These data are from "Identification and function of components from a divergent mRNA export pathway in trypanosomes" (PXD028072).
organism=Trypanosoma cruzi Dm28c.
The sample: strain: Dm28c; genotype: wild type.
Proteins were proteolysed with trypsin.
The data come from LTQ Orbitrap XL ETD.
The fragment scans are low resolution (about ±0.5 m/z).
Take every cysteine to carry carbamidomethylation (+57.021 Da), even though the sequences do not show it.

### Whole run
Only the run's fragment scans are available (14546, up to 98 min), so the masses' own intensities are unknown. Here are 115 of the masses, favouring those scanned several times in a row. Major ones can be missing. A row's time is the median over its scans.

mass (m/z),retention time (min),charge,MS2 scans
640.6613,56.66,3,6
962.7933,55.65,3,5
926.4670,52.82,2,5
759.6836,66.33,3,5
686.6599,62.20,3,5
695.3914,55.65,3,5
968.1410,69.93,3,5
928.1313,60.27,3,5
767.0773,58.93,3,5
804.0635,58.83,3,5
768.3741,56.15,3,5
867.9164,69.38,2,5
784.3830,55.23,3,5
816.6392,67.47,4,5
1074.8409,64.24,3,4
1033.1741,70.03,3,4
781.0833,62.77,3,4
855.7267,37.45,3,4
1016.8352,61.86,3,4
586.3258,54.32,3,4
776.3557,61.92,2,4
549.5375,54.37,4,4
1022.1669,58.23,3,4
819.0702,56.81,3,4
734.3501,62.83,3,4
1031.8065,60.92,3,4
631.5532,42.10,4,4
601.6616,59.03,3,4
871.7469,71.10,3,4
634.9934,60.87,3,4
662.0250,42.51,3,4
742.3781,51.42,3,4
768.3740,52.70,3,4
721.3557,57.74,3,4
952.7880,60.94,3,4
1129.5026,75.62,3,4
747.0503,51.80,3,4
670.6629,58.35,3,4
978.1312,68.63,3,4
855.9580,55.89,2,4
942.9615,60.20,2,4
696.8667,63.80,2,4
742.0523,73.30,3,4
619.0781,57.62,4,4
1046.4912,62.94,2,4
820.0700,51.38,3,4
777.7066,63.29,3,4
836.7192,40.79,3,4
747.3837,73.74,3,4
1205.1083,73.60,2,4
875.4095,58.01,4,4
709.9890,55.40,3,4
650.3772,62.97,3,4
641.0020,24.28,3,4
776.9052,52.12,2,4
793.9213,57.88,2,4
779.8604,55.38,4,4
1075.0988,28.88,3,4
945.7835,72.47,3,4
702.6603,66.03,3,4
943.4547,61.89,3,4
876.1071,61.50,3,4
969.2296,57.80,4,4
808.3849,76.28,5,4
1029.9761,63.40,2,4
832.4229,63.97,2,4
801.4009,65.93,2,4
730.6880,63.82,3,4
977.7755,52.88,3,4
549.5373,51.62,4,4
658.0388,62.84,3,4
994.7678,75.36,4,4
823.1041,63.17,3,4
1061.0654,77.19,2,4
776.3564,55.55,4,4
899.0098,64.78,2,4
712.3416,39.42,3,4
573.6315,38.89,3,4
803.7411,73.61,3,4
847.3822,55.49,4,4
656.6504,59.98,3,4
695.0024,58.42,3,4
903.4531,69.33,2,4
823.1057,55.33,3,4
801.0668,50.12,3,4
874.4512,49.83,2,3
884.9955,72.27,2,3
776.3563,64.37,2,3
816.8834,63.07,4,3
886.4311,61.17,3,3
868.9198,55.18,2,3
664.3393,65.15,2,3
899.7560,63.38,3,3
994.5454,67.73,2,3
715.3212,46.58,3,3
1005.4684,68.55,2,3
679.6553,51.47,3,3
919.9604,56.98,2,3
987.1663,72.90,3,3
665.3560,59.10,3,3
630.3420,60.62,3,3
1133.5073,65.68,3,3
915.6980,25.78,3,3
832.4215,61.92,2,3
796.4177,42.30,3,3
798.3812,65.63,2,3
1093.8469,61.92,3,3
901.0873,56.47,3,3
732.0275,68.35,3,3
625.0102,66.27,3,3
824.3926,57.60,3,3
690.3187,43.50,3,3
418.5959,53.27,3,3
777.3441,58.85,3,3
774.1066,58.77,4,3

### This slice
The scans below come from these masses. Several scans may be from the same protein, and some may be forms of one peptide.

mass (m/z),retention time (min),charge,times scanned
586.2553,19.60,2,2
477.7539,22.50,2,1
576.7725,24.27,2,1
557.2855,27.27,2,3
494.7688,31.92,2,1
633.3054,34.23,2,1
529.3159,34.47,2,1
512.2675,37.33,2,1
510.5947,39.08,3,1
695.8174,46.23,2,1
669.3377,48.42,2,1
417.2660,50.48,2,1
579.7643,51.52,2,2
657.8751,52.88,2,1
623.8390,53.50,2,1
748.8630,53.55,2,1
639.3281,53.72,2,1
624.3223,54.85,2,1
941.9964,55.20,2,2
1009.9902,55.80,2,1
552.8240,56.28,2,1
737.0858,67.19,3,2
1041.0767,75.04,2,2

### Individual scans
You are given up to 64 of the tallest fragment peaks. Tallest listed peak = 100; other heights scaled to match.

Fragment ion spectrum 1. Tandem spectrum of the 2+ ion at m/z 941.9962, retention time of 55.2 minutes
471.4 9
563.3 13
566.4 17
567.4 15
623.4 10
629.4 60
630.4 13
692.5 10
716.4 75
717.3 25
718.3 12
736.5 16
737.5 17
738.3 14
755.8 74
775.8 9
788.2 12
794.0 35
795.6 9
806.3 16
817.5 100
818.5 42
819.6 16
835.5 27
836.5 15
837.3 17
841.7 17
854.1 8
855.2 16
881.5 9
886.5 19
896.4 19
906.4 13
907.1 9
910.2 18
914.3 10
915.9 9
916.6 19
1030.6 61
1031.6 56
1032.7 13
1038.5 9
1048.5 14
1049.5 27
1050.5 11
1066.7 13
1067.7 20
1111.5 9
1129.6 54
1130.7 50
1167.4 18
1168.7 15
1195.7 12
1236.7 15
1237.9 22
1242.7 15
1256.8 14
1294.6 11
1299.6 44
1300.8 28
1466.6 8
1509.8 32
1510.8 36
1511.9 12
Suggested sequence: GTNTPIGLVNVTSPDELR, 0.99
From: Aldehyde dehydrogenase (TCDM_02137, V5BX52)
Identified fragments: 471.4 -> b5; 566.4 -> b6-H2O; 623.4 -> b7-H2O; 629.4 -> y5; 630.4 -> y5 isotope; 716.4 -> y6; 717.3 -> y6 isotope; 736.5 -> b8-H2O; 737.5 -> b8-NH3; 755.8 -> y14++; 817.5 -> y7; 818.5 -> y7 isotope; 835.5 -> b9-H2O; 916.6 -> y8; 1030.6 -> y9; 1048.5 -> b11-H2O; 1049.5 -> b11-NH3; 1050.5 -> b11-NH3 isotope; 1066.7 -> b11; 1129.6 -> y10; 1236.7 -> b13-H2O; 1242.7 -> y11; 1299.6 -> y12; 1300.8 -> y12 isotope; 1509.8 -> y14; 1510.8 -> y14 isotope

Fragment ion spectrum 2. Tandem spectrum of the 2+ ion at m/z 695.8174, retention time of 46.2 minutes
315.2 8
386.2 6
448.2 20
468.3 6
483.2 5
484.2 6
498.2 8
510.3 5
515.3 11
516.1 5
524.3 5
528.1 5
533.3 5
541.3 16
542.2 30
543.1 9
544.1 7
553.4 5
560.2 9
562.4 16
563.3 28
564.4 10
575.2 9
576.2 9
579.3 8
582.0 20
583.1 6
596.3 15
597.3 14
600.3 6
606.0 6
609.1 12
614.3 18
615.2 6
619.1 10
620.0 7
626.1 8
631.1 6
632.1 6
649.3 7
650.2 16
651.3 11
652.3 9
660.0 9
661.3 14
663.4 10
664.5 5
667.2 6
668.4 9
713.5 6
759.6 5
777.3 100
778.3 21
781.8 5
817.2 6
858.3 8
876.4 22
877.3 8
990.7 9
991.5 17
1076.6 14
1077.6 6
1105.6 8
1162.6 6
Suggested sequence: DLGNDVVDDCIR, 0.99
From: Thermostable carboxypeptidase 1 (TCDM_03978, V5BMG6)
Identified fragments: 448.2 -> y3; 498.2 -> b5-NH3; 515.3 -> b5; 553.4 -> y9++; 563.3 -> y4; 564.4 -> y4 isotope; 582.0 -> y10++; 596.3 -> b6-H2O; 614.3 -> b6; 615.2 -> b6 isotope; 661.3 -> y5-NH3; 713.5 -> b7; 777.3 -> y6; 778.3 -> y6 isotope; 858.3 -> y7-H2O; 876.4 -> y7; 877.3 -> y7 isotope; 991.5 -> y8; 1105.6 -> y9; 1162.6 -> y10

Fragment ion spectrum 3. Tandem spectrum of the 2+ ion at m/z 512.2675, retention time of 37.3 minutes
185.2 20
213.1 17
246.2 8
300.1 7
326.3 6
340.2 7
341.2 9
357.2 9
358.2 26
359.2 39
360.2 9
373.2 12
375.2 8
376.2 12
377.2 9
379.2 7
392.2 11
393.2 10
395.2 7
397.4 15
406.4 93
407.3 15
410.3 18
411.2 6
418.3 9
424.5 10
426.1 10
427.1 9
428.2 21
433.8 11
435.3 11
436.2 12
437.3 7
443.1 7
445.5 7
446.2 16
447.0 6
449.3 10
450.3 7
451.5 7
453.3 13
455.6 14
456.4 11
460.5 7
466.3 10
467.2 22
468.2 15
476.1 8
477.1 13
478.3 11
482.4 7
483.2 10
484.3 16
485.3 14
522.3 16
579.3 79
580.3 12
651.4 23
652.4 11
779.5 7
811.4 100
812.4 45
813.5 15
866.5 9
Suggested sequence: LVCEYLAR, 0.99
From: Saccharopine dehydrogenase NADP binding domain-containing protein (C3747_54g111, A0A2V2WW94)
Identified fragments: 185.2 -> a2; 213.1 -> b2; 246.2 -> y2; 326.3 -> y5++; 359.2 -> y3; 360.2 -> y3 isotope; 373.2 -> b3; 406.4 -> y6++; 484.3 -> b4-H2O; 522.3 -> y4; 651.4 -> y5; 652.4 -> y5 isotope; 811.4 -> y6; 812.4 -> y6 isotope

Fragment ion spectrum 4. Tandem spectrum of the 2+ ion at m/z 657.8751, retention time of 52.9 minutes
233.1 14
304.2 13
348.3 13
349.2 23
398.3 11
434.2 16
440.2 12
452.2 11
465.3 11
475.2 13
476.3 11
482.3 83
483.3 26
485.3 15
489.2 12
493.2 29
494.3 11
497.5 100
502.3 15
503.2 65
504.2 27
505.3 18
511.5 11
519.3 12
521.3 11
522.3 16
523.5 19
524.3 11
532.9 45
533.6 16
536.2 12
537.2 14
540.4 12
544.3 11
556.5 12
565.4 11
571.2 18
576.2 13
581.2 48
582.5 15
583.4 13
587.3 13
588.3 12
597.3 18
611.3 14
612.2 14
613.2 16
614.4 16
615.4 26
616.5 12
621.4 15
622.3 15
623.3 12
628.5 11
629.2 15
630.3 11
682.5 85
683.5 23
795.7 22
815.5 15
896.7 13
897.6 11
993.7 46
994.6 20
Suggested sequence: YSAPTITVPLPR, 0.99
From: Aldehyde dehydrogenase (TCDM_02137, V5BX52)
Identified fragments: 233.1 -> b2-H2O; 304.2 -> b3-H2O; 398.3 -> y7++; 465.3 -> y4-NH3; 482.3 -> y4; 483.3 -> y4 isotope; 497.5 -> y9++; 502.3 -> b5-H2O; 532.9 -> y10++; 581.2 -> y5; 615.4 -> b6-H2O; 616.5 -> b6-H2O isotope; 682.5 -> y6; 683.5 -> y6 isotope; 795.7 -> y7; 815.5 -> b8-H2O; 896.7 -> y8; 993.7 -> y9; 994.6 -> y9 isotope

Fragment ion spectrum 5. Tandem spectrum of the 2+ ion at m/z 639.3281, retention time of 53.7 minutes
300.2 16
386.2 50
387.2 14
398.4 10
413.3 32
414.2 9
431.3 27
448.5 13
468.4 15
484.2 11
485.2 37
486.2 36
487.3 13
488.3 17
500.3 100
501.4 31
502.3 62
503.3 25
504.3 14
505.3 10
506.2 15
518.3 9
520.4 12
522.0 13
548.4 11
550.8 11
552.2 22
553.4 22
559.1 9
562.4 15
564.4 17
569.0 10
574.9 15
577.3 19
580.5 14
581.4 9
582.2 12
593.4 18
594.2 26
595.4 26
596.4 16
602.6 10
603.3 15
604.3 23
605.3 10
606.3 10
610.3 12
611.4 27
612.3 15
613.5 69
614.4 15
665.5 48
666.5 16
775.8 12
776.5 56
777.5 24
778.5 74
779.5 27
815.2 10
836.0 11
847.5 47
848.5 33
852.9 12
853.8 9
Suggested sequence: [Acetyl]-STSLAYINPGGR, 0.99
From: Putative chaperonin TCP20 (C4B63_46g11, A0A2V2V341)
Identified fragments: 300.2 -> b3-H2O; 386.2 -> y4; 387.2 -> y4 isotope; 413.3 -> b4-H2O; 414.2 -> b4-H2O isotope; 431.3 -> b4; 484.2 -> b5-H2O; 500.3 -> y5; 501.4 -> y5 isotope; 502.3 -> b5; 503.3 -> b5 isotope; 613.5 -> y6; 614.4 -> y6 isotope; 665.5 -> b6; 666.5 -> b6 isotope; 776.5 -> y7; 777.5 -> y7 isotope; 778.5 -> b7; 779.5 -> b7 isotope; 847.5 -> y8; 848.5 -> y8 isotope

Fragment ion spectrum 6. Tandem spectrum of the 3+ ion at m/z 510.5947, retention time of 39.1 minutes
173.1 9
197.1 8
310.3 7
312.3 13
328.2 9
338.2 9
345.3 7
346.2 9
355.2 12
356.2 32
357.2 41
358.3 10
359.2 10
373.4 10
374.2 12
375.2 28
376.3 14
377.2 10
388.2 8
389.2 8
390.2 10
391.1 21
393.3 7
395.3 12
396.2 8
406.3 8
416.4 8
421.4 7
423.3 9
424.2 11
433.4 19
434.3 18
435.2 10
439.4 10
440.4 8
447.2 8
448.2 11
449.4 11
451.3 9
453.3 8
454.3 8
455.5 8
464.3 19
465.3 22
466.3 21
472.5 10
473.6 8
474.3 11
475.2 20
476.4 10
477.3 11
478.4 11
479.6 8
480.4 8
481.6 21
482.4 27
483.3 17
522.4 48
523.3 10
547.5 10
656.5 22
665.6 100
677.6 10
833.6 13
Suggested sequence: SLGVHEGQSLFAER, 0.90
From: Thermostable carboxypeptidase 1 (TCDM_03978, V5BMG6)
Identified fragments: 173.1 -> a2; 312.3 -> b6++; 357.2 -> b4; 358.3 -> b4 isotope; 375.2 -> y3; 448.2 -> b9++; 454.3 -> y8++; 522.4 -> y4; 523.3 -> y4 isotope; 665.6 -> y12++

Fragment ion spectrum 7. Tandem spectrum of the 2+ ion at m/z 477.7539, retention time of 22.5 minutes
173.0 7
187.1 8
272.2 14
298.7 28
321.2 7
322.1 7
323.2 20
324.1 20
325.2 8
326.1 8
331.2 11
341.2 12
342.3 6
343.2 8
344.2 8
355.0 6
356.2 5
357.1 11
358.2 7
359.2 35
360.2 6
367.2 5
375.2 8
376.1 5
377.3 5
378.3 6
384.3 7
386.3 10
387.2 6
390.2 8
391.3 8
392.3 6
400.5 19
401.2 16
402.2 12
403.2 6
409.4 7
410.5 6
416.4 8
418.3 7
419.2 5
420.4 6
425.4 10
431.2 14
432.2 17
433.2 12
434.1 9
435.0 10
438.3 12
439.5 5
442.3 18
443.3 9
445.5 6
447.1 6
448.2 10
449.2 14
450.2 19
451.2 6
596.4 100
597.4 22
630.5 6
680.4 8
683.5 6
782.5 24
Suggested sequence: ATGEPLNPR, 0.95
From: Thermostable carboxypeptidase 1 (TCDM_03978, V5BMG6)
Identified fragments: 272.2 -> y2; 331.2 -> a4; 341.2 -> b4-H2O; 359.2 -> b4; 360.2 -> b4 isotope; 386.3 -> y3; 438.3 -> b5-H2O; 442.3 -> y8++; 596.4 -> y5; 597.4 -> y5 isotope; 683.5 -> b7; 782.5 -> y7

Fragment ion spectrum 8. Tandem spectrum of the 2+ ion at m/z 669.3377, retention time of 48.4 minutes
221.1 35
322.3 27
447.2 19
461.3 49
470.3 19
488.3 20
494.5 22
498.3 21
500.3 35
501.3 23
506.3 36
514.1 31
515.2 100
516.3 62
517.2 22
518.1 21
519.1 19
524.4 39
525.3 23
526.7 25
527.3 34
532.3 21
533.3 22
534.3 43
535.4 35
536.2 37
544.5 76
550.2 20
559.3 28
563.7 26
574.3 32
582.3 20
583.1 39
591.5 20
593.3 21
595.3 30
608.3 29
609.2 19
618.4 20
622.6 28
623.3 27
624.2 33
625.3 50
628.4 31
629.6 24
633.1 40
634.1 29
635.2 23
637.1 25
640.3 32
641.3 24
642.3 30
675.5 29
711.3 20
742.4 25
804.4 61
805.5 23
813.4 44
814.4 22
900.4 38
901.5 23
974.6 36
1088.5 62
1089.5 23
Suggested sequence: SYLGIETLGNDR, 0.99
From: Thermostable carboxypeptidase 1 (TCDM_03978, V5BMG6)
Identified fragments: 461.3 -> y4; 506.3 -> a5; 534.3 -> b5; 544.5 -> y10++; 574.3 -> y5; 675.5 -> y6; 804.4 -> y7; 805.5 -> y7 isotope; 974.6 -> y9

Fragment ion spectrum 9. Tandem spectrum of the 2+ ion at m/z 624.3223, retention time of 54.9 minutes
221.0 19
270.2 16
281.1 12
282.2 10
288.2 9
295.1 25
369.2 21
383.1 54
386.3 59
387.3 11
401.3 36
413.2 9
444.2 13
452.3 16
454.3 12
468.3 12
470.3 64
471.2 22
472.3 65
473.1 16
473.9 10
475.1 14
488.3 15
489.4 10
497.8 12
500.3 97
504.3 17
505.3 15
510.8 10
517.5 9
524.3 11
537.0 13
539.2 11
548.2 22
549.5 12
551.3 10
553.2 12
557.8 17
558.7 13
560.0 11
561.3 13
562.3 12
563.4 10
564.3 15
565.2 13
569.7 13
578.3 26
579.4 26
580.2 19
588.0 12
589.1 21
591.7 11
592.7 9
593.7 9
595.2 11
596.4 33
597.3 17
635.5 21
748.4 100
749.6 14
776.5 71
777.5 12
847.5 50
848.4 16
Suggested sequence: [Acetyl]-SASLAYINPGGR, 0.99
From: a variant or close relative of Putative chaperonin TCP20 (C4B63_46g11, A0A2V2V341)
Identified fragments: 270.2 -> b3-H2O; 288.2 -> b3; 369.2 -> y4-NH3; 386.3 -> y4; 387.3 -> y4 isotope; 401.3 -> b4; 444.2 -> a5; 454.3 -> b5-H2O; 472.3 -> b5; 500.3 -> y5; 524.3 -> y10++; 560.0 -> y11++; 596.4 -> y6-NH3; 748.4 -> b7; 749.6 -> b7 isotope; 776.5 -> y7; 777.5 -> y7 isotope; 847.5 -> y8; 848.4 -> y8 isotope

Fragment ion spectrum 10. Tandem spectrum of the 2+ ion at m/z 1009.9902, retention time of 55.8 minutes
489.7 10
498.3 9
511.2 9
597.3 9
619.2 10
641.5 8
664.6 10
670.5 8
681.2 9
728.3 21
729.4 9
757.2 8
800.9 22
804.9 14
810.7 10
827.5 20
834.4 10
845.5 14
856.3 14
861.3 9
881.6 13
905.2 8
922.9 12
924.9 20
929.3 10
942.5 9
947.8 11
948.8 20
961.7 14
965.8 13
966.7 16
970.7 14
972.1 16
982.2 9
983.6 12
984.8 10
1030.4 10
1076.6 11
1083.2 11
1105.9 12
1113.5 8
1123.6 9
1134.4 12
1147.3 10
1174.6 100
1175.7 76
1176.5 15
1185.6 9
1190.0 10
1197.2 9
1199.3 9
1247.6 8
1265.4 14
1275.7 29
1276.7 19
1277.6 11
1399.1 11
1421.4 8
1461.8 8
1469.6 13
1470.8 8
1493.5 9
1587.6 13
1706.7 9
Suggested sequence: VLTDEWTPENGLMTPTSK, 0.90
From: Fatty acyl CoA synthetase 2 (TCDM_06206, V5BLJ2)
Identified fragments: 827.5 -> b7-H2O; 834.4 -> y8; 845.5 -> b7; 942.5 -> b8; 1174.6 -> y11; 1175.7 -> y11 isotope; 1185.6 -> b10; 1275.7 -> y12; 1276.7 -> y12 isotope; 1461.8 -> y13

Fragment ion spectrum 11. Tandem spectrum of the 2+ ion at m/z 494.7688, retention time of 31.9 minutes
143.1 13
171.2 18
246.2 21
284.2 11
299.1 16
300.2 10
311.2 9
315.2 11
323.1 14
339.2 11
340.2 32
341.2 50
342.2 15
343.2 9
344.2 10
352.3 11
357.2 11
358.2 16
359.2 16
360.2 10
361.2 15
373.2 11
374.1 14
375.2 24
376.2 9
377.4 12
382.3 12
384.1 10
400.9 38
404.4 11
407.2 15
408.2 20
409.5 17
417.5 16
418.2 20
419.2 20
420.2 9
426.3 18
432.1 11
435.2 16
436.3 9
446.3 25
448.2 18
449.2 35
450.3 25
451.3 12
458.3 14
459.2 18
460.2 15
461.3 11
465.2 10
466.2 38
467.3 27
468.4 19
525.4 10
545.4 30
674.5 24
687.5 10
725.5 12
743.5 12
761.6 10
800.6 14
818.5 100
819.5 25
Suggested sequence: GLGSEVAEVK, 0.99
From: Saccharopine dehydrogenase NADP binding domain-containing protein (C3747_54g111, A0A2V2WW94)
Identified fragments: 171.2 -> b2; 246.2 -> y2; 315.2 -> b4; 375.2 -> y3; 400.9 -> y8-H2O++; 446.3 -> y4; 466.2 -> y9++; 525.4 -> b6-H2O; 545.4 -> y5; 674.5 -> y6; 743.5 -> b8 or y7-H2O; 761.6 -> y7; 818.5 -> y8; 819.5 -> y8 isotope

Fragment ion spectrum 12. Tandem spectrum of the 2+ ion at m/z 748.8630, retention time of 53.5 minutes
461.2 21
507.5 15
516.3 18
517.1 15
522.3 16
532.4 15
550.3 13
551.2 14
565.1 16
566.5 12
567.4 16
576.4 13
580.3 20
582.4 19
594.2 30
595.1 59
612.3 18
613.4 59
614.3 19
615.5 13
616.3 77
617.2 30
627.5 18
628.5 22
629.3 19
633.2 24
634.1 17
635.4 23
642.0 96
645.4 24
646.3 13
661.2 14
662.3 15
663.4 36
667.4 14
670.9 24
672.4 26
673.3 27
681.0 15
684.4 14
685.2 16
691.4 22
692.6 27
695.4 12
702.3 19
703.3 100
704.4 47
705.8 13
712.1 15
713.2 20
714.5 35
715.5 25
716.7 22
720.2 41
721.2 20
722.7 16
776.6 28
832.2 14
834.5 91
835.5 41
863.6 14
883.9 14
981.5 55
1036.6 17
Suggested sequence: LTGPFFMSPTNER, 0.99
From: a variant or close relative of Saccharopine dehydrogenase NADP binding domain-containing protein (C3747_54g111, A0A2V2WW94)
Identified fragments: 516.3 -> b5; 613.4 -> y10++; 616.3 -> y5; 617.2 -> y5 isotope; 642.0 -> y11++; 645.4 -> b6-H2O; 646.3 -> b6-H2O isotope; 663.4 -> b6; 703.3 -> y6; 704.4 -> y6 isotope; 834.5 -> y7; 835.5 -> y7 isotope; 981.5 -> y8

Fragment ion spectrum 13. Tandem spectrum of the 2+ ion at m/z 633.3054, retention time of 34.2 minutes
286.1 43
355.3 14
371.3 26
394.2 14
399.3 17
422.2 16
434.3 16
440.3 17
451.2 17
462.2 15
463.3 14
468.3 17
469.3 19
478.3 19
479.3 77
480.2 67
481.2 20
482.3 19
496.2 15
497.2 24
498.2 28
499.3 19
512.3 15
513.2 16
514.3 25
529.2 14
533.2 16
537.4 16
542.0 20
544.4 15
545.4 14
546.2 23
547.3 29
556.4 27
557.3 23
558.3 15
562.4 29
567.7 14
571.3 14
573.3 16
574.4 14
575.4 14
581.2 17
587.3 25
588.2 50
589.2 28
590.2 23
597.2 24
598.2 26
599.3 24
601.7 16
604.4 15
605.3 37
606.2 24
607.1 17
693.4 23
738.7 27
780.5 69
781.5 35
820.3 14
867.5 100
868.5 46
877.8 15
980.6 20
Suggested sequence: IGDLSSMQEGTK, 0.99
From: asparagine--tRNA ligase (TCDM_04713, V5DGS5)
Identified fragments: 286.1 -> b3; 371.3 -> a4; 399.3 -> b4; 434.3 -> y4; 468.3 -> b5-H2O; 544.4 -> y5-H2O; 562.4 -> y5; 573.3 -> b6; 693.4 -> y6; 780.5 -> y7; 781.5 -> y7 isotope; 867.5 -> y8; 868.5 -> y8 isotope; 980.6 -> y9

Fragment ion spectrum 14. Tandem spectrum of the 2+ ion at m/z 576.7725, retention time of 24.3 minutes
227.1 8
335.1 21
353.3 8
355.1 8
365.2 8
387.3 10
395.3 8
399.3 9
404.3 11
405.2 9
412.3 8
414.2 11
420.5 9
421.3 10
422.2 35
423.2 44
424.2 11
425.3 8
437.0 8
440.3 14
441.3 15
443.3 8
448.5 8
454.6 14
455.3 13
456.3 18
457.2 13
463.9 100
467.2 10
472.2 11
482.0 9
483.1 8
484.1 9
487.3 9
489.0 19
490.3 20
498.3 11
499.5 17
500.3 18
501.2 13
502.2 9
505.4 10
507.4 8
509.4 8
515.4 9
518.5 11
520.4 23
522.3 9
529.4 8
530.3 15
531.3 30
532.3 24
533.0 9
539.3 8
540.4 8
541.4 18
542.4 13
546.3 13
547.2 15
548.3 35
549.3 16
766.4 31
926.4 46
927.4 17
Suggested sequence: LLCCTTEGAK, 0.99
From: Kinetoplast DNA-associated protein (TCDM_06077, V5BCP2)
Identified fragments: 227.1 -> b2; 387.3 -> b3; 404.3 -> y4; 463.9 -> y8++; 487.3 -> y5-H2O; 505.4 -> y5; 520.4 -> y9++; 529.4 -> b4-H2O; 547.2 -> b4; 766.4 -> y7; 926.4 -> y8; 927.4 -> y8 isotope

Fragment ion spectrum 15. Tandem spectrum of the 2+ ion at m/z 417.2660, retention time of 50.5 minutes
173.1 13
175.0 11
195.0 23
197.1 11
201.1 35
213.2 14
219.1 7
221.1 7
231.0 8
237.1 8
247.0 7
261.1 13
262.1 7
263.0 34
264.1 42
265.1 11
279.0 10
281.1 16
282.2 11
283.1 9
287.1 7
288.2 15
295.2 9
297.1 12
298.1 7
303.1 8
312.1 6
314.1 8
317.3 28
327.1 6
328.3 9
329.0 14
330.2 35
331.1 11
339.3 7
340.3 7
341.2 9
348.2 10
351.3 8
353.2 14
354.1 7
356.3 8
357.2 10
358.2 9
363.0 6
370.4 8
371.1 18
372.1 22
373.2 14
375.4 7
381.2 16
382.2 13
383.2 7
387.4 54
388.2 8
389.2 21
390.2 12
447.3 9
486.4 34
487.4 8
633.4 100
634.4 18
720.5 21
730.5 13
Suggested sequence: LSFVVLR, 0.99
From: asparagine--tRNA ligase (TCDM_04713, V5DGS5)
Identified fragments: 173.1 -> a2; 175.0 -> y1; 201.1 -> b2; 288.2 -> y2; 317.3 -> y5++; 330.2 -> b3-H2O; 348.2 -> b3; 387.4 -> y3; 388.2 -> y3 isotope; 447.3 -> b4; 486.4 -> y4; 487.4 -> y4 isotope; 633.4 -> y5; 634.4 -> y5 isotope; 720.5 -> y6

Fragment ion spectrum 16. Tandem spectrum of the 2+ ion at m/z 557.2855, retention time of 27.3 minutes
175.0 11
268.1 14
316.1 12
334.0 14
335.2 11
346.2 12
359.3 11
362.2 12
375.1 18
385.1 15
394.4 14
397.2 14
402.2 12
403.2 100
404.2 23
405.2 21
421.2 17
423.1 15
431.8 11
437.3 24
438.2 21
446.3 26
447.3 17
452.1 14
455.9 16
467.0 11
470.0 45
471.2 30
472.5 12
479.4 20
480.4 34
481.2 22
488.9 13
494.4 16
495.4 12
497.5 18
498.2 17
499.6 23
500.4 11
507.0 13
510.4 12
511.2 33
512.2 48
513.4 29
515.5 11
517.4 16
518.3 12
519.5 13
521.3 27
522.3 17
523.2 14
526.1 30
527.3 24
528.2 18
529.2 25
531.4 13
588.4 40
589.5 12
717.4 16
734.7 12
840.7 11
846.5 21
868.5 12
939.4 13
Suggested sequence: [Gln->pyro-Glu]-QREEAASLAR, 0.99
From: Kinetoplast-associated protein (TCDM_03472, V5BT80)
Identified fragments: 175.0 -> y1; 268.1 -> b2; 359.3 -> y3; 397.2 -> b3; 446.3 -> y4; 498.2 -> a4; 517.4 -> y5; 526.1 -> b4; 588.4 -> y6; 589.5 -> y6 isotope; 717.4 -> y7; 846.5 -> y8; 868.5 -> b8; 939.4 -> b9

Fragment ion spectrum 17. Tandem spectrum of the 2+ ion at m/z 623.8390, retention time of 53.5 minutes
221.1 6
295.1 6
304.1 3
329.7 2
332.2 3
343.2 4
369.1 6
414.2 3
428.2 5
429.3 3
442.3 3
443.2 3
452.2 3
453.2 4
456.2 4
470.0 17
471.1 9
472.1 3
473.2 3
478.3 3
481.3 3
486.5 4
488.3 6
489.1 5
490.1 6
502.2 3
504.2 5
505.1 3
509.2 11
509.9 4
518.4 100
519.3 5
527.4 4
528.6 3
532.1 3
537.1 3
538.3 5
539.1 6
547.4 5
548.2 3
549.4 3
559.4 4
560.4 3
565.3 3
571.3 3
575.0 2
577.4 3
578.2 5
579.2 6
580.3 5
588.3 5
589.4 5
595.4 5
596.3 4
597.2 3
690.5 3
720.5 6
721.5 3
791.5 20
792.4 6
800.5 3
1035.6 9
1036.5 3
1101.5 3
Suggested sequence: GIDGIALEM[Oxidation]LAK, 0.99
From: Putative chaperonin TCP20 (C4B63_46g11, A0A2V2V341)
Identified fragments: 343.2 -> b4; 428.2 -> a5; 456.2 -> b5; 478.3 -> y4; 509.2 -> b6-H2O; 527.4 -> b6; 720.5 -> y6; 721.5 -> y6 isotope; 791.5 -> y7; 792.4 -> y7 isotope

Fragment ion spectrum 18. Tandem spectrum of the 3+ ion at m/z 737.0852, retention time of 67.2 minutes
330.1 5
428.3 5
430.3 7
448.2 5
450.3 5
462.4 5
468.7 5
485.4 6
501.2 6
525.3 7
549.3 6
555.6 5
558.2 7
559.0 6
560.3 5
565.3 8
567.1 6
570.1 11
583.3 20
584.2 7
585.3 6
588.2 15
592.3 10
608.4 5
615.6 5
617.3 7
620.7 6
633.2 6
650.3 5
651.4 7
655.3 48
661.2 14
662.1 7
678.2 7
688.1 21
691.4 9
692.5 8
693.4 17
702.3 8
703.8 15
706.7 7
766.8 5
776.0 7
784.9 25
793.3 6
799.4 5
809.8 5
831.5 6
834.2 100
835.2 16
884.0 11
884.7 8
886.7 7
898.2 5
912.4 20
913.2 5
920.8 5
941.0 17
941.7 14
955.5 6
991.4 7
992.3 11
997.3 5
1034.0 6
Suggested sequence: LDTGGVVDPLAAGILDNVITKK, 0.90
From: Putative chaperonin TCP20 (C4B63_46g11, A0A2V2V341)
Identified fragments: 330.1 -> b3; 588.2 -> y5; 655.3 -> y20-H2O+++; 661.2 -> y20+++; 688.1 -> b15-H2O++; 702.3 -> y6; 784.9 -> y15++; 799.4 -> y7-H2O; 834.2 -> y16++; 884.0 -> y17++; 912.4 -> y18++; 941.0 -> y19++

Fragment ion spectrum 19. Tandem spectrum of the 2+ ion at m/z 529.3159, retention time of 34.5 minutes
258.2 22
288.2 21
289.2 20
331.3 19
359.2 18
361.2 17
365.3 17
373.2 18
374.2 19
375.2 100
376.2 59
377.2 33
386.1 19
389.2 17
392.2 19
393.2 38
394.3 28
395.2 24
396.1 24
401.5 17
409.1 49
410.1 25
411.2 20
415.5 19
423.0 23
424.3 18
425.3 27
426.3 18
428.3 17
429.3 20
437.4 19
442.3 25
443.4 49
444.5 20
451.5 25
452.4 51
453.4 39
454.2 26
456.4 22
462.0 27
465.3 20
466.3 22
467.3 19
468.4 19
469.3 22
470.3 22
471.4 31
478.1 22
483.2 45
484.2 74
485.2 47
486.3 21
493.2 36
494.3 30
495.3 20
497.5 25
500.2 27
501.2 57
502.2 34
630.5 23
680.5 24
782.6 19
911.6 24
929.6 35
Suggested sequence: KGELGAILEK, 0.99
From: Thermostable carboxypeptidase 1 (TCDM_03978, V5BMG6)
Identified fragments: 258.2 -> y2-H2O; 389.2 -> y3; 428.3 -> b4; 465.3 -> y9++; 630.5 -> y6; 782.6 -> b8; 911.6 -> b9; 929.6 -> y9

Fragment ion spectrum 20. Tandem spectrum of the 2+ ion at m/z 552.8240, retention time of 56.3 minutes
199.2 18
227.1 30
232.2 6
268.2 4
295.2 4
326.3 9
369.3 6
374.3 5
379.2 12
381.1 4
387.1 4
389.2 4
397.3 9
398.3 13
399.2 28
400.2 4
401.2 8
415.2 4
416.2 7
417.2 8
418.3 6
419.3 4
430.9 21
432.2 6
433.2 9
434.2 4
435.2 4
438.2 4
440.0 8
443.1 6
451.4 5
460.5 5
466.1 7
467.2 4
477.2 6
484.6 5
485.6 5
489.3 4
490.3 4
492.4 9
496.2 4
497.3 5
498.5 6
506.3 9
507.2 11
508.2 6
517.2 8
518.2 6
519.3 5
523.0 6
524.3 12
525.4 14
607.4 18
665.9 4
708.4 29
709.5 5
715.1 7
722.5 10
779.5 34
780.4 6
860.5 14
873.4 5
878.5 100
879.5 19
Suggested sequence: IIVATDLFGR, 0.99
From: RNA helicase (TCDM_04204, V5B1V6)
Identified fragments: 199.2 -> a2; 227.1 -> b2; 232.2 -> y2; 326.3 -> b3; 369.3 -> a4; 379.2 -> y3; 397.3 -> b4; 430.9 -> y8-H2O++; 492.4 -> y4; 498.5 -> b5; 607.4 -> y5; 708.4 -> y6; 709.5 -> y6 isotope; 779.5 -> y7; 780.4 -> y7 isotope; 860.5 -> y8-H2O; 878.5 -> y8; 879.5 -> y8 isotope

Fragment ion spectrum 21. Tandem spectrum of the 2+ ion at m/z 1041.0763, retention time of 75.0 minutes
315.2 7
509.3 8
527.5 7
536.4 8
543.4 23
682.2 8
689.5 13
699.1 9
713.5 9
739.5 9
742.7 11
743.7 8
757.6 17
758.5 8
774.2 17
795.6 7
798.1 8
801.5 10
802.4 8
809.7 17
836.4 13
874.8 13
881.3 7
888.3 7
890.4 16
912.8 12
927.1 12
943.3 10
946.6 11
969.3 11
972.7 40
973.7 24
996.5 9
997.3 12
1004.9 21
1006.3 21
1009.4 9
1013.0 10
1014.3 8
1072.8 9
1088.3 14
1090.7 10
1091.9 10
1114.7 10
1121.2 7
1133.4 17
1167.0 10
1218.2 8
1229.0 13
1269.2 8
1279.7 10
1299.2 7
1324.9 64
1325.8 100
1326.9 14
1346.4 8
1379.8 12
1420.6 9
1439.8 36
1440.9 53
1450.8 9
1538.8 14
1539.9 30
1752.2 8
Suggested sequence: LDTGGVVDPLAAGILDNVITK, 0.99
From: Putative chaperonin TCP20 (C4B63_46g11, A0A2V2V341)
Identified fragments: 543.4 -> b6; 689.5 -> y6; 739.5 -> b8-H2O; 757.6 -> b8; 758.5 -> b8 isotope; 836.4 -> b9-H2O; 927.1 -> y19++; 972.7 -> y9; 973.7 -> y9 isotope; 1114.7 -> y11; 1279.7 -> b14; 1324.9 -> y13; 1439.8 -> y14; 1752.2 -> y18

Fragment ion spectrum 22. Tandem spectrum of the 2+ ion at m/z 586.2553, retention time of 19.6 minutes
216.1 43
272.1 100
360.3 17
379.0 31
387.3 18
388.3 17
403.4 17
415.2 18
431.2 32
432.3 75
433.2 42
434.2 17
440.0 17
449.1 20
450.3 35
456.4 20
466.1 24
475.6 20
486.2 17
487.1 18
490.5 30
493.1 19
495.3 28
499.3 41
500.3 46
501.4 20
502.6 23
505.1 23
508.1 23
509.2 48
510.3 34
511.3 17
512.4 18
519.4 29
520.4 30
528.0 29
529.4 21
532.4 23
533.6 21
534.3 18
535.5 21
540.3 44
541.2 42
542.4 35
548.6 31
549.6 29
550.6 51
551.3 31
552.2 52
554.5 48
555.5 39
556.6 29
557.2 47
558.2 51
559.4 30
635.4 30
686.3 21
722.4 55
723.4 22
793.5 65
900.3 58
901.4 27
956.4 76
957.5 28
Suggested sequence: SQYASTM[Oxidation]DPR, 0.99
From: Putative cytochrome c oxidase subunit V (C3747_126g102, A0A2V2WHI3)
Identified fragments: 216.1 -> b2; 272.1 -> y2; 379.0 -> b3; 387.3 -> y3; 450.3 -> b4; 534.3 -> y4; 635.4 -> y5; 722.4 -> y6; 723.4 -> y6 isotope; 793.5 -> y7; 900.3 -> b8; 901.4 -> b8 isotope; 956.4 -> y8; 957.5 -> y8 isotope

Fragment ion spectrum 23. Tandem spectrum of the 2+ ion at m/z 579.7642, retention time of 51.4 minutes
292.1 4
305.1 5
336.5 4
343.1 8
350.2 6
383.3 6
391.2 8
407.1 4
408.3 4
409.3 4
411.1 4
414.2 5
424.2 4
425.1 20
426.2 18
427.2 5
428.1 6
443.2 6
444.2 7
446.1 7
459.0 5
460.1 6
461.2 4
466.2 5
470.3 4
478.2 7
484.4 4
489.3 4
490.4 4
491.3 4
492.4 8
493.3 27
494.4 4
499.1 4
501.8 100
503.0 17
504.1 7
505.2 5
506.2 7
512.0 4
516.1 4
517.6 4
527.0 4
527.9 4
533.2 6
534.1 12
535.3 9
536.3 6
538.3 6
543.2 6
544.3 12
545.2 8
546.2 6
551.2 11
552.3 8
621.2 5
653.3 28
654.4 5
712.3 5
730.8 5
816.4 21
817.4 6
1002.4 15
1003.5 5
Suggested sequence: GVWYDFSER, 0.99
From: Saccharopine dehydrogenase NADP binding domain-containing protein (C3747_54g111, A0A2V2WW94)
Identified fragments: 343.1 -> b3; 391.2 -> y3; 478.2 -> a4; 501.8 -> y7++; 506.2 -> b4; 538.3 -> y4; 551.2 -> y8++; 621.2 -> b5; 653.3 -> y5; 654.4 -> y5 isotope; 816.4 -> y6; 817.4 -> y6 isotope; 1002.4 -> y7; 1003.5 -> y7 isotope

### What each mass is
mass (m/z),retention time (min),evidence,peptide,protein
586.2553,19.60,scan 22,SQYASTM[Oxidation]DPR,Putative cytochrome c oxidase subunit V (A0A2V2WHI3)
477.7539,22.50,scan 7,ATGEPLNPR,Thermostable carboxypeptidase 1 (V5BMG6)
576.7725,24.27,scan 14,LLCCTTEGAK,Kinetoplast DNA-associated protein (V5BCP2)
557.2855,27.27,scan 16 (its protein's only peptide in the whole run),[Gln->pyro-Glu]-QREEAASLAR,Kinetoplast-associated protein (V5BT80) (rests on one peptide)
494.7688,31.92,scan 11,GLGSEVAEVK,Saccharopine dehydrogenase NADP binding domain-containing protein (A0A2V2WW94)
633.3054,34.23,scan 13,IGDLSSMQEGTK,asparagine--tRNA ligase (V5DGS5)
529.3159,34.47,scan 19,KGELGAILEK,Thermostable carboxypeptidase 1 (V5BMG6)
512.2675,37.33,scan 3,LVCEYLAR,Saccharopine dehydrogenase NADP binding domain-containing protein (A0A2V2WW94)
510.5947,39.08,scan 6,SLGVHEGQSLFAER,Thermostable carboxypeptidase 1 (V5BMG6)
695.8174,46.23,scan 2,DLGNDVVDDCIR,Thermostable carboxypeptidase 1 (V5BMG6)
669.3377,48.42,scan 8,SYLGIETLGNDR,Thermostable carboxypeptidase 1 (V5BMG6)
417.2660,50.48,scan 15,LSFVVLR,asparagine--tRNA ligase (V5DGS5)
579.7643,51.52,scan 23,GVWYDFSER,Saccharopine dehydrogenase NADP binding domain-containing protein (A0A2V2WW94)
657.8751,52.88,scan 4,YSAPTITVPLPR,Aldehyde dehydrogenase (V5BX52)
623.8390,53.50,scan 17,GIDGIALEM[Oxidation]LAK,Putative chaperonin TCP20 (A0A2V2V341)
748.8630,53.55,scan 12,LTGPFFMSPTNER,a variant or close relative of Saccharopine dehydrogenase NADP binding domain-containing protein (A0A2V2WW94)
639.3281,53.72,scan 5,[Acetyl]-STSLAYINPGGR,Putative chaperonin TCP20 (A0A2V2V341)
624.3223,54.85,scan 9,[Acetyl]-SASLAYINPGGR,a variant or close relative of Putative chaperonin TCP20 (A0A2V2V341)
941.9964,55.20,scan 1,GTNTPIGLVNVTSPDELR,Aldehyde dehydrogenase (V5BX52)
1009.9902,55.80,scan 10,VLTDEWTPENGLMTPTSK,Fatty acyl CoA synthetase 2 (V5BLJ2)
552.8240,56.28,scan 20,IIVATDLFGR,RNA helicase (V5B1V6)
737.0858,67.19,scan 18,LDTGGVVDPLAAGILDNVITKK,Putative chaperonin TCP20 (A0A2V2V341)
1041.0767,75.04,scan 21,LDTGGVVDPLAAGILDNVITK,Putative chaperonin TCP20 (A0A2V2V341)

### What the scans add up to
- Scans 1 and 4: 2 peptides of Aldehyde dehydrogenase (TCDM_02137, V5BX52). These scans cover residues 32-43 and 71-88 of its 562 residues.
- Scans 2, 6, 7, 8 and 19: 5 peptides of Thermostable carboxypeptidase 1 (TCDM_03978, V5BMG6). These scans cover residues 178-191, 277-288, 325-346 and 367-375 of its 390 residues.
- Scans 3, 11, 12 and 23: 4 peptides of Saccharopine dehydrogenase NADP binding domain-containing protein (C3747_54g111, A0A2V2WW94) or of its close relatives.
- Scans 5, 9, 17, 18 and 21: 5 peptides of Putative chaperonin TCP20 (C4B63_46g11, A0A2V2V341) or of its close relatives.
- Scans 13 and 15: 2 peptides of asparagine--tRNA ligase (TCDM_04713, V5DGS5). These scans cover residues 305-316 and 332-338 of its 745 residues.